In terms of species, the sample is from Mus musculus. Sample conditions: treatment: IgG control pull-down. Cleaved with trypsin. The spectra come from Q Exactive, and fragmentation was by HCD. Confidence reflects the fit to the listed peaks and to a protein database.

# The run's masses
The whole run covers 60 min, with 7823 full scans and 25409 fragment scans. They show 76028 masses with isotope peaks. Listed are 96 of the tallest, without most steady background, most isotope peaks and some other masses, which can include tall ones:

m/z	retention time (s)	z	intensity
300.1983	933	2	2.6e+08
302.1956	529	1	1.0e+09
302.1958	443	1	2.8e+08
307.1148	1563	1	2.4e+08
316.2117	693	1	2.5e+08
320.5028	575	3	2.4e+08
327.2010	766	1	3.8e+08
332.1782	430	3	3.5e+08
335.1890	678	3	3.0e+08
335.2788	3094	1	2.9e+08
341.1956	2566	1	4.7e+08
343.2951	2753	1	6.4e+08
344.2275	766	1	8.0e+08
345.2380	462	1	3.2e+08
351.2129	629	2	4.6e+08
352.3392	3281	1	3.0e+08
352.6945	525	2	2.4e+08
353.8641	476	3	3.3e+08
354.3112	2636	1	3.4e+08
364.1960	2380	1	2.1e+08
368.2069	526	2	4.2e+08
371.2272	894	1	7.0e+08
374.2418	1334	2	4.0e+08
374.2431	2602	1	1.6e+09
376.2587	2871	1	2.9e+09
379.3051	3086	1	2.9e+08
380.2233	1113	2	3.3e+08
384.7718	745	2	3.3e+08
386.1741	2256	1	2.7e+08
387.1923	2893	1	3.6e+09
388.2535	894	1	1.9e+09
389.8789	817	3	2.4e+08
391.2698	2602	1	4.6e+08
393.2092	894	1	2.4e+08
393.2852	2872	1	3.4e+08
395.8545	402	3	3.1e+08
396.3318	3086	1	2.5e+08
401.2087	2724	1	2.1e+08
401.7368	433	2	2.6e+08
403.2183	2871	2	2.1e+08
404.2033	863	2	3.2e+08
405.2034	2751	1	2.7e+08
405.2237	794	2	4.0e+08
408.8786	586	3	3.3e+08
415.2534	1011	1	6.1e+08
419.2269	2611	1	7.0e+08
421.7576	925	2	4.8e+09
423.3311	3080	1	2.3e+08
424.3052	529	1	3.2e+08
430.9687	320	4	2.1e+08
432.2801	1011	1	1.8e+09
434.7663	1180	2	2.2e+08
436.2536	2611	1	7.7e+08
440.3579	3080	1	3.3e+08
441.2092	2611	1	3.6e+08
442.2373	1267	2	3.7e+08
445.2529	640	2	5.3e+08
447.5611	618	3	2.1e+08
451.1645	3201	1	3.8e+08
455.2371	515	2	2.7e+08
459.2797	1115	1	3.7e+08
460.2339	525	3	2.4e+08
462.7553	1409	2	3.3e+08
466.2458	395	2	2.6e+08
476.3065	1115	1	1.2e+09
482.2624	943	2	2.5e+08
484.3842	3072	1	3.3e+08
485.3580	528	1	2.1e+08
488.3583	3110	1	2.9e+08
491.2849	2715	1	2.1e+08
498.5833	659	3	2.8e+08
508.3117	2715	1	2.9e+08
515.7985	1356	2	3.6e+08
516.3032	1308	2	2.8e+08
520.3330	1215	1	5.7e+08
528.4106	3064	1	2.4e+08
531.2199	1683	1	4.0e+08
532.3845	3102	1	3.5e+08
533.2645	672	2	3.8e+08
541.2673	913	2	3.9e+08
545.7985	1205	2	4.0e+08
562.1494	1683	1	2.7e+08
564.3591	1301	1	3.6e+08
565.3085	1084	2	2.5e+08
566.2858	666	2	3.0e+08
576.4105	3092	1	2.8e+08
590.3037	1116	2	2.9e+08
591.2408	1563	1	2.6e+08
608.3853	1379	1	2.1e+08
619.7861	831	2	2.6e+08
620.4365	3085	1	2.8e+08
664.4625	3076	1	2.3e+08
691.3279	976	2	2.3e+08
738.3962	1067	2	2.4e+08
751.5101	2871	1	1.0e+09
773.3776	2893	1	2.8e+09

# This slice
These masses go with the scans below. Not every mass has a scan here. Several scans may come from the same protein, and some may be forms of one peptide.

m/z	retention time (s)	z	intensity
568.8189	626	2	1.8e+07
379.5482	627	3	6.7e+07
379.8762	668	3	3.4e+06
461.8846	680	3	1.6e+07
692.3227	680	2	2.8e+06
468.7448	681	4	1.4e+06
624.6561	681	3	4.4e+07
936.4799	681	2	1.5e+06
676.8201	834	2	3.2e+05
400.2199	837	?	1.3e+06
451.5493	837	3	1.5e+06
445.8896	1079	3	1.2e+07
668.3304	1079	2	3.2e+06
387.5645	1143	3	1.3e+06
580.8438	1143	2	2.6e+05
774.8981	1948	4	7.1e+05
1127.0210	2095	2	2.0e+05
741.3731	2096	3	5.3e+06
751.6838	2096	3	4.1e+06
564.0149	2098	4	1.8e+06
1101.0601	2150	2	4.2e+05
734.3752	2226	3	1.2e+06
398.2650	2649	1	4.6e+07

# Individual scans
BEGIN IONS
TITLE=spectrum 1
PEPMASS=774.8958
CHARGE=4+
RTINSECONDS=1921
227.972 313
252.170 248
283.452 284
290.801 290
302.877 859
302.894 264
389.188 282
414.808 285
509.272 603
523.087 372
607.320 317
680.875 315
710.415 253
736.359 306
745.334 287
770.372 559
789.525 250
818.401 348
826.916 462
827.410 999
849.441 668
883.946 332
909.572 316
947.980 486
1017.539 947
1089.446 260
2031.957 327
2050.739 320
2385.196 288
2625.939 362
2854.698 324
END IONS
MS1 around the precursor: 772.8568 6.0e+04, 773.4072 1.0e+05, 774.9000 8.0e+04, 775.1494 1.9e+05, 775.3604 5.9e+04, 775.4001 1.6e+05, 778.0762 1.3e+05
Labelled peaks: 607.32 is y6+; 736.36 is y7+; 849.44 is y8+; 1017.54 is y10+; 509.27 is y10++; 770.37 is b14++; 826.92 is b15++; 947.98 is b17++; 818.40 is b15-NH3++
Peptide call: KENPNANKGTLEDQIIQ[Deamidated]ANPALEAFGNAK
Reliability: very low
Not ruled out: KEN[Deamidated]PNANKGTLEDQIIQANPALEAFGNAK (very low); KENPN[Deamidated]ANKGTLEDQIIQANPALEAFGNAK (very low); KENPNAN[Deamidated]KGTLEDQIIQANPALEAFGNAK (very low)
Protein: Myosin-6 (Myh6, Q02566), if the peptide is right

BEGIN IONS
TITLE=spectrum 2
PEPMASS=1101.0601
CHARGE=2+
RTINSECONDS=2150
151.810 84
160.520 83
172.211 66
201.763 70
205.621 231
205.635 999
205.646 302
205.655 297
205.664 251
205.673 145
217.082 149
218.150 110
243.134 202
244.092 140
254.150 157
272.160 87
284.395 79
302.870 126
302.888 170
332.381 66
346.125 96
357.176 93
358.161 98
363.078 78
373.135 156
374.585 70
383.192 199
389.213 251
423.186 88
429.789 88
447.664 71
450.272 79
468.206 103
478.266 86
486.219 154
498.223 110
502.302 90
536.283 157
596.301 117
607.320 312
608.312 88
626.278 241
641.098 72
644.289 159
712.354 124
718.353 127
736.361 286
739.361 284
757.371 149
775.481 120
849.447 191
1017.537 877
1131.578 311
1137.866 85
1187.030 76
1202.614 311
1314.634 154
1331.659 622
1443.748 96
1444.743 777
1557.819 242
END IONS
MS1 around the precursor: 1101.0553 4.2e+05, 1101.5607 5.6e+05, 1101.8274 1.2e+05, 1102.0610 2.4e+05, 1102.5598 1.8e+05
Labelled peaks: 218.15 is y2+; 389.21 is y4+; 536.28 is y5+; 607.32 is y6+; 736.36 is y7+; 849.45 is y8+; 1017.54 is y10+; 1131.58 is y11+; 1202.61 is y12+; 1331.66 is y13+; 1444.74 is y14+; 1557.82 is y15+; 272.16 is b3+; 644.29 is b6+; 757.37 is b7+; 718.35 is y7-H2O+; 1314.63 is y13-NH3+; 254.15 is b3-H2O+; 383.19 is b4-H2O+; 498.22 is b5-H2O+; 626.28 is b6-H2O+; 739.36 is b7-H2O+; 243.13 is internal LE; 244.09 is internal DQ; 357.18 is internal DQI; 358.16 is internal LED; 373.14 is internal EDQ; 486.22 is internal LEDQ
Peptide call: GTLEDQIIQ[Deamidated]ANPALEAFGNAK
Reliability: high
Protein: Myosin-6 (Myh6, Q02566) (or a close relative)

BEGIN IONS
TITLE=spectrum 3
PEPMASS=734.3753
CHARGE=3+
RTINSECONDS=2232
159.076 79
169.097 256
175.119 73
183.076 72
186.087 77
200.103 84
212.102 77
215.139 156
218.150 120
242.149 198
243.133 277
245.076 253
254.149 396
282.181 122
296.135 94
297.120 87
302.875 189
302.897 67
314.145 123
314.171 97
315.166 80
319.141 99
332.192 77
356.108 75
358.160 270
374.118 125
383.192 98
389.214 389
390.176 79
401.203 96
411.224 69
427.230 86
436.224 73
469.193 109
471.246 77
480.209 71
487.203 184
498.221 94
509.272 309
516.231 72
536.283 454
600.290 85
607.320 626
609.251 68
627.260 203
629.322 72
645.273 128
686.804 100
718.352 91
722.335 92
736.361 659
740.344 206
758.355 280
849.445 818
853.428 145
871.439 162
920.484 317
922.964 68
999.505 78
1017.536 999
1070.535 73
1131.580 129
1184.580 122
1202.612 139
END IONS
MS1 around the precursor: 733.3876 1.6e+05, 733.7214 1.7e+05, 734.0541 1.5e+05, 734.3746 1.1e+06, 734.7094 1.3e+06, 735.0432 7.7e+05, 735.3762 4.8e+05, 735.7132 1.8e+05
Same neutral mass as scan 2, at another charge. A modification may sit on another residue here, which would move the fragments between the two sites. Shared peaks include scan 2's y4+, y5+, y6+, y7+, y8+, y10+, y11+ and y12+.
Labelled peaks: 218.15 is y2+; 332.19 is y3+; 389.21 is y4+; 536.28 is y5+; 607.32 is y6+; 736.36 is y7+; 849.45 is y8+; 920.48 is y9+; 1017.54 is y10+; 509.27 is y10++; 1131.58 is y11+; 1202.61 is y12+; 159.08 is b2+; 401.20 is b4+; 516.23 is b5+; 645.27 is b6+; 758.36 is b7+; 871.44 is b8+; 999.51 is b9+; 1070.54 is b10+; 1184.58 is b11+; 315.17 is y3-NH3+; 718.35 is y7-H2O+; 254.15 is b3-H2O+; 383.19 is b4-H2O+; 498.22 is b5-H2O+; 627.26 is b6-H2O+; 740.34 is b7-H2O+; 853.43 is b8-H2O+; 169.10 is internal PA; 186.09 is internal AN; 200.10 is internal QA; 212.10 is internal NP; 215.14 is internal TL; 242.15 is internal IQ; 243.13 is internal LE; 245.08 is internal ED; 282.18 is internal PAL; 314.15 is internal QAN; 314.17 is internal ALE; 319.14 is internal FGN; 356.11 is internal EDQ[Deamidated]-H2O; 358.16 is internal LED; 374.12 is internal EDQ[Deamidated]; 390.18 is internal AFGN; 411.22 is internal PALE; 427.23 is internal IQAN; 471.25 is internal DQ[Deamidated]II; 487.20 is internal LEDQ[Deamidated]
Peptide call: GTLEDQ[Deamidated]IIQANPALEAFGNAK
Reliability: high
Protein: Myosin-6 (Myh6, Q02566) (or a close relative)

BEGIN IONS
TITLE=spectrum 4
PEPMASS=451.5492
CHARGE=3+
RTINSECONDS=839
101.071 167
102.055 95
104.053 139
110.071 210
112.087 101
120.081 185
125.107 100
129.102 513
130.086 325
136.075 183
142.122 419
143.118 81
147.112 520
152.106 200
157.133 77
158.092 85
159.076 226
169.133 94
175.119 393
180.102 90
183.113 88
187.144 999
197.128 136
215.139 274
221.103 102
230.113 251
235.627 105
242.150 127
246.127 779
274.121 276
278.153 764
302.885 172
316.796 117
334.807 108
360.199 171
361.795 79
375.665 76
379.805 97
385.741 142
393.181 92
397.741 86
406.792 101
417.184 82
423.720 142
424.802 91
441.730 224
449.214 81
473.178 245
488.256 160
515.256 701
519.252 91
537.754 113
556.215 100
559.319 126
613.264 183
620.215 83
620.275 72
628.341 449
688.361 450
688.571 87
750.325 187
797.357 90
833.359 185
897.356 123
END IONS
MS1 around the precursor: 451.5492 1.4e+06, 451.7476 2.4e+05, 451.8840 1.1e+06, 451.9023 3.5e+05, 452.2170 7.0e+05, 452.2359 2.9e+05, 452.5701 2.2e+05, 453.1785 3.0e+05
Labelled peaks: 147.11 is y1+; 278.15 is y2+; 393.18 is y3+; 613.26 is y5+; 750.33 is y6+; 375.67 is y6++; 897.36 is y7+; 620.28 is y11++; 215.14 is b2+; 129.10 is y1-H2O+; 130.09 is y1-NH3+; 833.36 is y7-CH4SO+; 197.13 is b2-H2O+; 187.14 is a2+; 230.11 is internal TGA; 242.15 is internal GAI; 473.18 is internal HYGN[Deamidated]; 104.05 is immonium M; 110.07 is immonium H; 136.08 is immonium Y
Peptide call: LTGAIM[Oxidation]HYGN[Deamidated]MK
Reliability: high
Protein: Myosin-6 (Myh6, Q02566)

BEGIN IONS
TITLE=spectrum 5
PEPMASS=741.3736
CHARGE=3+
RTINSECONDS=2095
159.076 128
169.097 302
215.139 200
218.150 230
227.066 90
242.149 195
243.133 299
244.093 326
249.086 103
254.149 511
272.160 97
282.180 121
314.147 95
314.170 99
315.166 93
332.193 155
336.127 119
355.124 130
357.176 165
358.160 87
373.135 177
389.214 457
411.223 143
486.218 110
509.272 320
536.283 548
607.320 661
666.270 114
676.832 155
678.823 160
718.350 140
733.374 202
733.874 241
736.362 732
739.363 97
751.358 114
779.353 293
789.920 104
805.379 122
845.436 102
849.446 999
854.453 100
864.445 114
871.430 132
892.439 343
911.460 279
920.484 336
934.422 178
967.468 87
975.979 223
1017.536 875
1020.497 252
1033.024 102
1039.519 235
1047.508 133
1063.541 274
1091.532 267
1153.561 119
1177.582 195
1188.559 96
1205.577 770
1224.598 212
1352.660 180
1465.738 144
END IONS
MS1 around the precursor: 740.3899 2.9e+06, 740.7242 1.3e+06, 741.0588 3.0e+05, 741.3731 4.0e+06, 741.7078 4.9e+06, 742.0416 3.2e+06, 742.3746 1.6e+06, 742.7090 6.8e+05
Labelled peaks: nothing assigned
Peptide call: no peptide assigned

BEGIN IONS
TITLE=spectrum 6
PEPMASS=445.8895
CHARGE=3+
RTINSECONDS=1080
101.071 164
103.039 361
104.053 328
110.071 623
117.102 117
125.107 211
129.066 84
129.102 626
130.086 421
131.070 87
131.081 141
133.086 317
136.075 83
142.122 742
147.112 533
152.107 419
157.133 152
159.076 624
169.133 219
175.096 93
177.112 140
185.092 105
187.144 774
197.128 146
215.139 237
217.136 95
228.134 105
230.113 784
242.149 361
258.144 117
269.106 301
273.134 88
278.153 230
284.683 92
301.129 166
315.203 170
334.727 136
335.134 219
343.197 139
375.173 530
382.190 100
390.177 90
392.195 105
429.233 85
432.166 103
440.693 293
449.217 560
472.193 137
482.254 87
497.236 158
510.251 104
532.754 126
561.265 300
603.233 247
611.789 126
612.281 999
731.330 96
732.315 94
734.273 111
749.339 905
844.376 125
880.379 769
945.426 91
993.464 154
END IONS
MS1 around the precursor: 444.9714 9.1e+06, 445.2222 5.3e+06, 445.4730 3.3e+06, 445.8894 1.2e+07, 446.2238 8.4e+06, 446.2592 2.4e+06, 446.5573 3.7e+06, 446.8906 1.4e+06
Compared with scan 4, this peptide measures about 16.98 Da lighter. Shared peaks include that scan's b2+, y1+ and y2+. Moved by the same mass, divided by the ion's charge: that scan's y7+ to 880.38, y11++ to 611.79.
Labelled peaks: 147.11 is y1+; 278.15 is y2+; 392.20 is y3+; 449.22 is y4+; 612.28 is y5+; 749.34 is y6+; 375.17 is y6++; 880.38 is y7+; 440.69 is y7++; 993.46 is y8+; 497.24 is y8++; 532.75 is y9++; 561.27 is y10++; 611.79 is y11++; 215.14 is b2+; 343.20 is b4+; 129.10 is y1-H2O+; 130.09 is y1-NH3+; 732.32 is y6-NH3+; 197.13 is b2-H2O+; 187.14 is a2+; 315.20 is a4+; 101.07 is internal GA-CO; 129.07 is internal GA; 131.08 is internal TG-CO; 159.08 is internal TG; 230.11 is internal TGA; 242.15 is internal GAI; 269.11 is internal MH; 273.13 is internal HY-CO; 301.13 is internal HY; 335.13 is internal YGN; 382.19 is internal IMH; 432.17 is internal MHY; 472.19 is internal HYGN; 104.05 is immonium M; 110.07 is immonium H; 136.08 is immonium Y
Peptide call: LTGAIMHYGNMK
Reliability: high
Protein: Myosin-6 (Myh6, Q02566)

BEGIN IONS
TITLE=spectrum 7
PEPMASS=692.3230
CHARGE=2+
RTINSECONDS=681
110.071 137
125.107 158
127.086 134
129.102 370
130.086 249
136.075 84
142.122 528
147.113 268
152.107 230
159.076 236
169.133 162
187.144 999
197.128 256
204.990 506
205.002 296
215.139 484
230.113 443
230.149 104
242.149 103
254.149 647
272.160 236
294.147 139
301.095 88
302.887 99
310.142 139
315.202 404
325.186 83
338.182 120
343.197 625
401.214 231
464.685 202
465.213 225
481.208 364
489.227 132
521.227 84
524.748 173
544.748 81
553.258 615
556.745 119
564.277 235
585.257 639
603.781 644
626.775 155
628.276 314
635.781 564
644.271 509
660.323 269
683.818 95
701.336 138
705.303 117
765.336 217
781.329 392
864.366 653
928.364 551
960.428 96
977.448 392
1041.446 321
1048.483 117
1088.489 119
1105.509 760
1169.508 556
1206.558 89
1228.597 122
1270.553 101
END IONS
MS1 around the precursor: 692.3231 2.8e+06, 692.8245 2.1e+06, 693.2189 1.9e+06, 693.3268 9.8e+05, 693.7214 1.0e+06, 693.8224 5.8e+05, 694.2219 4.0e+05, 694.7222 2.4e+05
Compared with scan 4, the neutral mass is about 31.01 Da heavier. The peaks in common include scan 4's b2+ and y1+. Moved by the same mass, divided by the ion's charge: scan 4's y7+ to 928.36, y11++ to 635.78.
Labelled peaks: 147.11 is y1+; 294.15 is y2+; 465.21 is y4+; 628.28 is y5+; 765.34 is y6+; 928.36 is y7+; 464.69 is y7++; 1041.45 is y8+; 521.23 is y8++; 556.75 is y9++; 1169.51 is y10+; 585.26 is y10++; 1270.55 is y11+; 635.78 is y11++; 215.14 is b2+; 272.16 is b3+; 343.20 is b4+; 129.10 is y1-H2O+; 130.09 is y1-NH3+; 230.15 is y2-CH4SO+; 401.21 is y4-CH4SO+; 564.28 is y5-CH4SO+; 701.34 is y6-CH4SO+; 864.37 is y7-CH4SO+; 977.45 is y8-CH4SO+; 489.23 is y8-CH4SO++; 1048.48 is y9-CH4SO+; 524.75 is y9-CH4SO++; 1105.51 is y10-CH4SO+; 553.26 is y10-CH4SO++; 1206.56 is y11-CH4SO+; 603.78 is y11-CH4SO++; 626.78 is y11-H2O++; 197.13 is b2-H2O+; 254.15 is b3-H2O+; 325.19 is b4-H2O+; 187.14 is a2+; 315.20 is a4+; 660.32 is precursor-CH4SO++; 159.08 is internal TG; 230.11 is internal TGA; 242.15 is internal GAI; 301.10 is internal M[Dioxidation]H; 110.07 is immonium H; 136.08 is immonium Y
Peptide call: LTGAIM[Dioxidation]HYGNM[Oxidation]K
Reliability: fairly high
Protein: Myosin-6 (Myh6, Q02566)

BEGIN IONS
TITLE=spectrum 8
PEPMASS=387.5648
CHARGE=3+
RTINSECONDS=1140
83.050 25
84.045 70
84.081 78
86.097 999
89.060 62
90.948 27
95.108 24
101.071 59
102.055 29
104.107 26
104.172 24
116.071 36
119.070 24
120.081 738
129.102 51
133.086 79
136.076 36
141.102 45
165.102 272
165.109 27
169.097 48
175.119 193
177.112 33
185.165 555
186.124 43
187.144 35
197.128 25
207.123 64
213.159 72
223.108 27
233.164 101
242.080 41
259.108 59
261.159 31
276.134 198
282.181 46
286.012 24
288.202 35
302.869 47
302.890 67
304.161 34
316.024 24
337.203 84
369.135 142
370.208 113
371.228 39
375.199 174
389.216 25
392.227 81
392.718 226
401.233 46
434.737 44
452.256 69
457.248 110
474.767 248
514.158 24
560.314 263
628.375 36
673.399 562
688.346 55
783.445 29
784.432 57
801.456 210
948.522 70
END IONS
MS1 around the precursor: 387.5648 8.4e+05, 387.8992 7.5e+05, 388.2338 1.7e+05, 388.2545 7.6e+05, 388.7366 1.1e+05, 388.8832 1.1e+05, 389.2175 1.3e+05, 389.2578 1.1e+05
Labelled peaks: 175.12 is y1+; 304.16 is y2+; 375.20 is y3+; 560.31 is y4+; 673.40 is y5+; 337.20 is y5++; 801.46 is y6+; 401.23 is y6++; 948.52 is y7+; 474.77 is y7++; 213.16 is b2+; 783.45 is y6-H2O+; 784.43 is y6-NH3+; 392.23 is y6-H2O++; 392.72 is y6-NH3++; 185.17 is a2+; 233.16 is internal IF-CO; 261.16 is internal IF; 276.13 is internal FQ; 389.22 is internal IFQ; 84.05 is immonium E-H2O; 86.10 is immonium L/I; 101.07 is immonium Q; 102.06 is immonium E; 120.08 is immonium F
Peptide call: VIFQLK[Carbamidomethyl]AER
Reliability: fairly high
Protein: Myosin-6 (Myh6, Q02566) (or a close relative)

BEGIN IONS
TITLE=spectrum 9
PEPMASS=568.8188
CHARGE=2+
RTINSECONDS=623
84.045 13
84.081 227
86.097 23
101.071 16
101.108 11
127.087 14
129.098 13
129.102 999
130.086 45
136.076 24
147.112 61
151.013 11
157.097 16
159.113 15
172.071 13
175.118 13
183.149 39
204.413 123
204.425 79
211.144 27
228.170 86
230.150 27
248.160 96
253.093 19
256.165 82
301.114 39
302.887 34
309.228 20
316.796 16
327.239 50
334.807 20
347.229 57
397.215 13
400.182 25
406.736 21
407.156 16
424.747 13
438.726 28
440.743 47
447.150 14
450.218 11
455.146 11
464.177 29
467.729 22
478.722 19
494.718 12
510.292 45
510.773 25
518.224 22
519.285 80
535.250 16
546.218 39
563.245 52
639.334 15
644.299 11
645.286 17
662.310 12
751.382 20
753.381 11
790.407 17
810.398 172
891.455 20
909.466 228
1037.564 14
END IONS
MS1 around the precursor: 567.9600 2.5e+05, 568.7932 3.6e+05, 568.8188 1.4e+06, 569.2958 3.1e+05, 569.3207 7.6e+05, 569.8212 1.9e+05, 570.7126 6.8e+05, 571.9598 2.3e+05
Labelled peaks: 147.11 is y1+; 248.16 is y2+; 347.23 is y3+; 510.29 is y4+; 639.33 is y5+; 753.38 is y6+; 810.40 is y7+; 909.47 is y8+; 1037.56 is y9+; 519.29 is y9++; 228.17 is b2+; 327.24 is b3+; 790.41 is b7+; 129.10 is y1-H2O+; 130.09 is y1-NH3+; 230.15 is y2-H2O+; 891.46 is y8-H2O+; 510.77 is y9-NH3++; 211.14 is b2-NH3+; 309.23 is b3-H2O+; 301.11 is internal GNE; 400.18 is internal VGNE; 407.16 is internal NEY; 464.18 is internal GNEY; 84.05 is immonium E-H2O; 84.08 is immonium K-NH3; 101.11 is immonium K; 136.08 is immonium Y
Peptide call: VKVGNEYVTK
Reliability: high
Protein: Myosin-6 (Myh6, Q02566) (or a close relative)

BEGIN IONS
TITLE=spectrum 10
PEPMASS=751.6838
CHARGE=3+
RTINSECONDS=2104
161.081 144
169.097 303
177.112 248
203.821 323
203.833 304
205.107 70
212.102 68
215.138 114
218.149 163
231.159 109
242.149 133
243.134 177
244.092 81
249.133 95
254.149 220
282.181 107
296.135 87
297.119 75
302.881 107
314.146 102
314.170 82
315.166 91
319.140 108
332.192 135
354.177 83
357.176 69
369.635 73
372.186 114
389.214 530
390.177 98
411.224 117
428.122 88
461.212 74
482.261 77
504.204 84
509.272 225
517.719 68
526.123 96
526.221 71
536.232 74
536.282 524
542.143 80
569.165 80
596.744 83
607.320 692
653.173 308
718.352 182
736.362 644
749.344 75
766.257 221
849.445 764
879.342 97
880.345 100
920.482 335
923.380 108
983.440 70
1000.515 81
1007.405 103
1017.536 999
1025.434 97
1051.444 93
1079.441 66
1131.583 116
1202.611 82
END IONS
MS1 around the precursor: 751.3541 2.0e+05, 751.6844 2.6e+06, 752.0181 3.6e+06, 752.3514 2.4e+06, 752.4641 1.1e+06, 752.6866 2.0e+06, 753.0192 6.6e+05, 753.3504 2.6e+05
Relative to scan 2, this peptide measures about 51.92 Da heavier. Recurring here: scan 2's y4+, y5+, y6+, y7+, y8+, y10+, y11+ and y12+.
Labelled peaks: 218.15 is y2+; 332.19 is y3+; 389.21 is y4+; 536.28 is y5+; 607.32 is y6+; 736.36 is y7+; 849.45 is y8+; 920.48 is y9+; 1017.54 is y10+; 509.27 is y10++; 1131.58 is y11+; 1202.61 is y12+; 315.17 is y3-NH3+; 372.19 is y4-NH3+; 718.35 is y7-H2O+; 1000.52 is y10-NH3+; 254.15 is b3-H2O+; 169.10 is internal PA; 212.10 is internal NP; 215.14 is internal TL; 242.15 is internal QI; 243.13 is internal LE; 244.09 is internal DQ; 282.18 is internal PAL; 314.15 is internal QAN; 314.17 is internal ALE; 319.14 is internal FGN; 354.18 is internal ANPA; 357.18 is internal DQI; 390.18 is internal AFGN; 411.22 is internal PALE; 482.26 is internal PALEA
Peptide call: GTLEDQIIQANPALEAFGNAK plus an iron(III) ion in place of three protons (+52.911 Da), site not determined
Reliability: fairly high
Protein: Myosin-6 (Myh6, Q02566) (or a close relative)

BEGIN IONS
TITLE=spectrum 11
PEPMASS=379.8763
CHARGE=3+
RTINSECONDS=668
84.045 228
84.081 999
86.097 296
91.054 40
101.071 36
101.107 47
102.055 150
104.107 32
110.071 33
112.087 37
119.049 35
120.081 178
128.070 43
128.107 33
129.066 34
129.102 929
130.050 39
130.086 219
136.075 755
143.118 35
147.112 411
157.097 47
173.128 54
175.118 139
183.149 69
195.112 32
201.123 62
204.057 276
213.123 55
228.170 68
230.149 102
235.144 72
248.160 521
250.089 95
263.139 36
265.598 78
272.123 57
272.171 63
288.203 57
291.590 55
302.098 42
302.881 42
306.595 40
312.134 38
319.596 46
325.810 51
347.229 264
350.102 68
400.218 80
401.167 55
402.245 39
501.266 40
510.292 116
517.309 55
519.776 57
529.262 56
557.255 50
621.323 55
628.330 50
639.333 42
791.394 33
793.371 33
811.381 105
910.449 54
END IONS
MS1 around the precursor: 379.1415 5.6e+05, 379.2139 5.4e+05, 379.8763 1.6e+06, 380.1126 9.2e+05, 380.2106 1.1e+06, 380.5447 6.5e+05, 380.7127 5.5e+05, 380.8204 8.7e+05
Relative to scan 9, the neutral mass is about 0.98 Da heavier. The peaks in common include scan 9's b2+, y1+, y2+, y3+, y4+ and y5+. Moved by the same mass, divided by the ion's charge: that scan's b7+ to 791.39, y7+ to 811.38, y8+ to 910.45, y9++ to 519.78.
Labelled peaks: 147.11 is y1+; 248.16 is y2+; 347.23 is y3+; 510.29 is y4+; 639.33 is y5+; 811.38 is y7+; 910.45 is y8+; 519.78 is y9++; 228.17 is b2+; 628.33 is b6+; 791.39 is b7+; 129.10 is y1-H2O+; 130.09 is y1-NH3+; 230.15 is y2-H2O+; 621.32 is y5-H2O+; 793.37 is y7-H2O+; 272.12 is internal VGN[Deamidated]; 302.10 is internal GN[Deamidated]E; 400.22 is internal KVGN[Deamidated]; 401.17 is internal VGN[Deamidated]E; 84.05 is immonium E-H2O; 84.08 is immonium K-NH3; 101.11 is immonium K; 102.06 is immonium E; 136.08 is immonium Y
Peptide call: VKVGN[Deamidated]EYVTK
Reliability: high
Protein: Myosin-6 (Myh6, Q02566) (or a close relative)

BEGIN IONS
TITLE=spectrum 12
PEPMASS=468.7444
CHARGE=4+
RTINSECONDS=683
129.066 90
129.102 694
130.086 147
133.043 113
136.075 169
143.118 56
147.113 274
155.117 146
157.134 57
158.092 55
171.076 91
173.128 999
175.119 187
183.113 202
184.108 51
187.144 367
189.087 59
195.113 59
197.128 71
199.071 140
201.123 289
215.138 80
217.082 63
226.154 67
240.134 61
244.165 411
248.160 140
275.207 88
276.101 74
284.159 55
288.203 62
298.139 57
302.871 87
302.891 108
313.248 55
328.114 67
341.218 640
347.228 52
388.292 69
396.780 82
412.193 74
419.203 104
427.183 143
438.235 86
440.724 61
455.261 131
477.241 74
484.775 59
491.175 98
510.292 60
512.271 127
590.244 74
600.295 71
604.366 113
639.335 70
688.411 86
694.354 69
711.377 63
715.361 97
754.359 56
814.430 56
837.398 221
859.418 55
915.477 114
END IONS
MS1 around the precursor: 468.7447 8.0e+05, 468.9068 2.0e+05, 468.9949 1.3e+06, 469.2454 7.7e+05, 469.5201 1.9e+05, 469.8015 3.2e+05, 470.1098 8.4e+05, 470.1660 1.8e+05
Labelled peaks: 147.11 is y1+; 244.17 is y2+; 341.22 is y3+; 455.26 is y4+; 711.38 is y6+; 201.12 is b2+; 915.48 is b8+; 129.10 is y1-H2O+; 130.09 is y1-NH3+; 226.15 is y2-H2O+; 438.24 is y4-NH3+; 694.35 is y6-NH3+; 183.11 is b2-H2O+; 284.16 is b3-H2O+; 173.13 is a2+
Peptide call: TVTIKEDQVM[Oxidation]QQNPPK
Reliability: fairly high
Protein: Myosin-6 (Myh6, Q02566)

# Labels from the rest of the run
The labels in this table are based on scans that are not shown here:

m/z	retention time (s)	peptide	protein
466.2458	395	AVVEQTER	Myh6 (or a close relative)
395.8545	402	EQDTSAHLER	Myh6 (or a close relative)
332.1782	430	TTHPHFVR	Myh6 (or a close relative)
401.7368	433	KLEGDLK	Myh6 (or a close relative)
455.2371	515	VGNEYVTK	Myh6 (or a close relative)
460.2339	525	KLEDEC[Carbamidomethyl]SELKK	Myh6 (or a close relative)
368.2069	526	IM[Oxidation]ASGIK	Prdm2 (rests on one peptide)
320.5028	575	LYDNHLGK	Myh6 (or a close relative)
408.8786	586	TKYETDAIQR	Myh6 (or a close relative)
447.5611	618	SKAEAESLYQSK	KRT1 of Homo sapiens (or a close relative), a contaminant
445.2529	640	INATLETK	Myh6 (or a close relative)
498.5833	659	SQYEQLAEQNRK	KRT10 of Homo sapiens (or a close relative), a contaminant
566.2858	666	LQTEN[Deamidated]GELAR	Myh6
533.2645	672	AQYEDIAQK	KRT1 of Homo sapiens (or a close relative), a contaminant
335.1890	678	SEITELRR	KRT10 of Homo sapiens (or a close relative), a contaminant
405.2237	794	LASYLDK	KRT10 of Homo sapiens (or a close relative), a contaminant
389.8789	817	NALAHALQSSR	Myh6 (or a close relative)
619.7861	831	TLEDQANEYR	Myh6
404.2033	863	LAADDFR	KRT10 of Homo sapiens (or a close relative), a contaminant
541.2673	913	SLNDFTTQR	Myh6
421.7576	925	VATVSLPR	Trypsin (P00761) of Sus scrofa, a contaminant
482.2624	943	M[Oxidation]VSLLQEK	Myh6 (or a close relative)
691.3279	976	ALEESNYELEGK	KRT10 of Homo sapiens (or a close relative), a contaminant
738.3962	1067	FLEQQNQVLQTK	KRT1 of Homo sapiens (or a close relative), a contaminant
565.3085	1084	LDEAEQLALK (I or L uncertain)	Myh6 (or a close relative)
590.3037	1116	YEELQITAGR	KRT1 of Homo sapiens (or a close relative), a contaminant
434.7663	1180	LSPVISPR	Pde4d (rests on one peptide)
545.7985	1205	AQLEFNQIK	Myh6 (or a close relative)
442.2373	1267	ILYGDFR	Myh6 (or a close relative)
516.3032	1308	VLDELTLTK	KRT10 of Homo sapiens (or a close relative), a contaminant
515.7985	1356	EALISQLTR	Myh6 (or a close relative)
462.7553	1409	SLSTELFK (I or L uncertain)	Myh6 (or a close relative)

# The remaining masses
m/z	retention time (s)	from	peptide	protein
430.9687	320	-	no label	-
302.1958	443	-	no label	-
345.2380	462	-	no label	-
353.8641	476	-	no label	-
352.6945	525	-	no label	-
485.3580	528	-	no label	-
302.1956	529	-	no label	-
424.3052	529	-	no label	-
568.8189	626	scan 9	VKVGNEYVTK	Myh6 (or a close relative)
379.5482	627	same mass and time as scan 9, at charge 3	VKVGNEYVTK	Myh6 (or a close relative)
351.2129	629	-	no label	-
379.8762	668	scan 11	VKVGN[Deamidated]EYVTK	Myh6 (or a close relative)
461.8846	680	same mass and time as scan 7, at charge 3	LTGAIM[Dioxidation]HYGNM[Oxidation]K	Myh6
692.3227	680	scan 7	LTGAIM[Dioxidation]HYGNM[Oxidation]K	Myh6
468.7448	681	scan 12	TVTIKEDQVM[Oxidation]QQNPPK	Myh6
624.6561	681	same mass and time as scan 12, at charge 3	TVTIKEDQVM[Oxidation]QQNPPK	Myh6
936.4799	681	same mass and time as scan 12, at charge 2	TVTIKEDQVM[Oxidation]QQNPPK	Myh6
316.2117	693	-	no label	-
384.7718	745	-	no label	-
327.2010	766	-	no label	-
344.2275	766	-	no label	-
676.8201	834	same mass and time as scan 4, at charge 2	LTGAIM[Oxidation]HYGN[Deamidated]MK	Myh6
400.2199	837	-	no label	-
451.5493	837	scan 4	LTGAIM[Oxidation]HYGN[Deamidated]MK	Myh6
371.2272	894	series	probably a PEG-type polymer or detergent, one of a series with steps of C2H4O	-
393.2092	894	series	probably a PEG-type polymer or detergent, one of a series with steps of C2H4O	-
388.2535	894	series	probably a PEG-type polymer or detergent, one of a series with steps of C2H4O	-
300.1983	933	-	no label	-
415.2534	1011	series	probably a PEG-type polymer or detergent, one of a series with steps of C2H4O	-
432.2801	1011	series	probably a PEG-type polymer or detergent, one of a series with steps of C2H4O	-
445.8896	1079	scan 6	LTGAIMHYGNMK	Myh6
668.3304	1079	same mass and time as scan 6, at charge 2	LTGAIMHYGNMK	Myh6
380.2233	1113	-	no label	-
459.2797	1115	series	probably a PEG-type polymer or detergent, one of a series with steps of C2H4O	-
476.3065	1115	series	probably a PEG-type polymer or detergent, one of a series with steps of C2H4O	-
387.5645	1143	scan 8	VIFQLK[Carbamidomethyl]AER	Myh6 (or a close relative)
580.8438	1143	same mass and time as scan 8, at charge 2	VIFQLK[Carbamidomethyl]AER	Myh6 (or a close relative)
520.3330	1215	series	probably a PEG-type polymer or detergent, one of a series with steps of C2H4O	-
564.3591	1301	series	probably a PEG-type polymer or detergent, one of a series with steps of C2H4O	-
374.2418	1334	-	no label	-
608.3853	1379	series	probably a PEG-type polymer or detergent, one of a series with steps of C2H4O	-
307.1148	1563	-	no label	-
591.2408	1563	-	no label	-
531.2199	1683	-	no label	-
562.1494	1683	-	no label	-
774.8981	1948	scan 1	KENPNANKGTLEDQIIQ[Deamidated]ANPALEAFGNAK (only a guess)	Myh6, if the peptide is right
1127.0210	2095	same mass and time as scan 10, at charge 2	GTLEDQIIQANPALEAFGNAK + an iron(III) ion in place of three protons (+52.911 Da) (site open)	Myh6 (or a close relative)
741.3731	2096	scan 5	no label	-
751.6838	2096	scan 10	GTLEDQIIQANPALEAFGNAK plus an iron(III) ion in place of three protons (+52.911 Da), site not determined	Myh6 (or a close relative)
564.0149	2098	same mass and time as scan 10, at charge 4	GTLEDQIIQANPALEAFGNAK with an iron(III) ion in place of three protons (+52.911 Da) (unlocalised)	Myh6 (or a close relative)
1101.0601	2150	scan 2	GTLEDQIIQ[Deamidated]ANPALEAFGNAK	Myh6 (or a close relative)
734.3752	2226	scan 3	GTLEDQ[Deamidated]IIQANPALEAFGNAK	Myh6 (or a close relative)
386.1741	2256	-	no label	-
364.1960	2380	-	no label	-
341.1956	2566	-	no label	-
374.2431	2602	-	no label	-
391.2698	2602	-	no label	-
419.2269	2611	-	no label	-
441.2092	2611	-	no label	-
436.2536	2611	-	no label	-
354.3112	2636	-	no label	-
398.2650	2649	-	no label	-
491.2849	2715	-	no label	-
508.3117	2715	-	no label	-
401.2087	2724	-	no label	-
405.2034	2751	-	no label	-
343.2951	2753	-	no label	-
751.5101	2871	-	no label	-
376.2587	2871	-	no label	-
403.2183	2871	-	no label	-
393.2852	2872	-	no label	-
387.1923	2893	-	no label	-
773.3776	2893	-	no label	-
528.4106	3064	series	probably a PEG-type polymer or detergent, one of a series with steps of C2H4O	-
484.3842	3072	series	probably a PEG-type polymer or detergent, one of a series with steps of C2H4O	-
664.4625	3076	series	probably a PEG-type polymer or detergent, one of a series with steps of C2H4O	-
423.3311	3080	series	probably a PEG-type polymer or detergent, one of a series with steps of C2H4O	-
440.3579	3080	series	probably a PEG-type polymer or detergent, one of a series with steps of C2H4O	-
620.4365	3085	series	probably a PEG-type polymer or detergent, one of a series with steps of C2H4O	-
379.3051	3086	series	probably a PEG-type polymer or detergent, one of a series with steps of C2H4O	-
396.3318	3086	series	probably a PEG-type polymer or detergent, one of a series with steps of C2H4O	-
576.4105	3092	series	probably a PEG-type polymer or detergent, one of a series with steps of C2H4O	-
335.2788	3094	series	probably a PEG-type polymer or detergent, one of a series with steps of C2H4O	-
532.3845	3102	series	probably a PEG-type polymer or detergent, one of a series with steps of C2H4O	-
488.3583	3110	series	probably a PEG-type polymer or detergent, one of a series with steps of C2H4O	-
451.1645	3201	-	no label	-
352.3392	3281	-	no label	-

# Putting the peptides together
- Scans 2, 3, 4, 6, 7, 8, 9, 10, 11 and 12: 5 peptides of Myosin-6 (Myh6, Q02566). These scans cover residues 68-83, 215-235, 274-282, 353-364 and 405-414 of its 1938 residues. 3 of the peptides could also come from a close relative. Scan 1 may belong here too.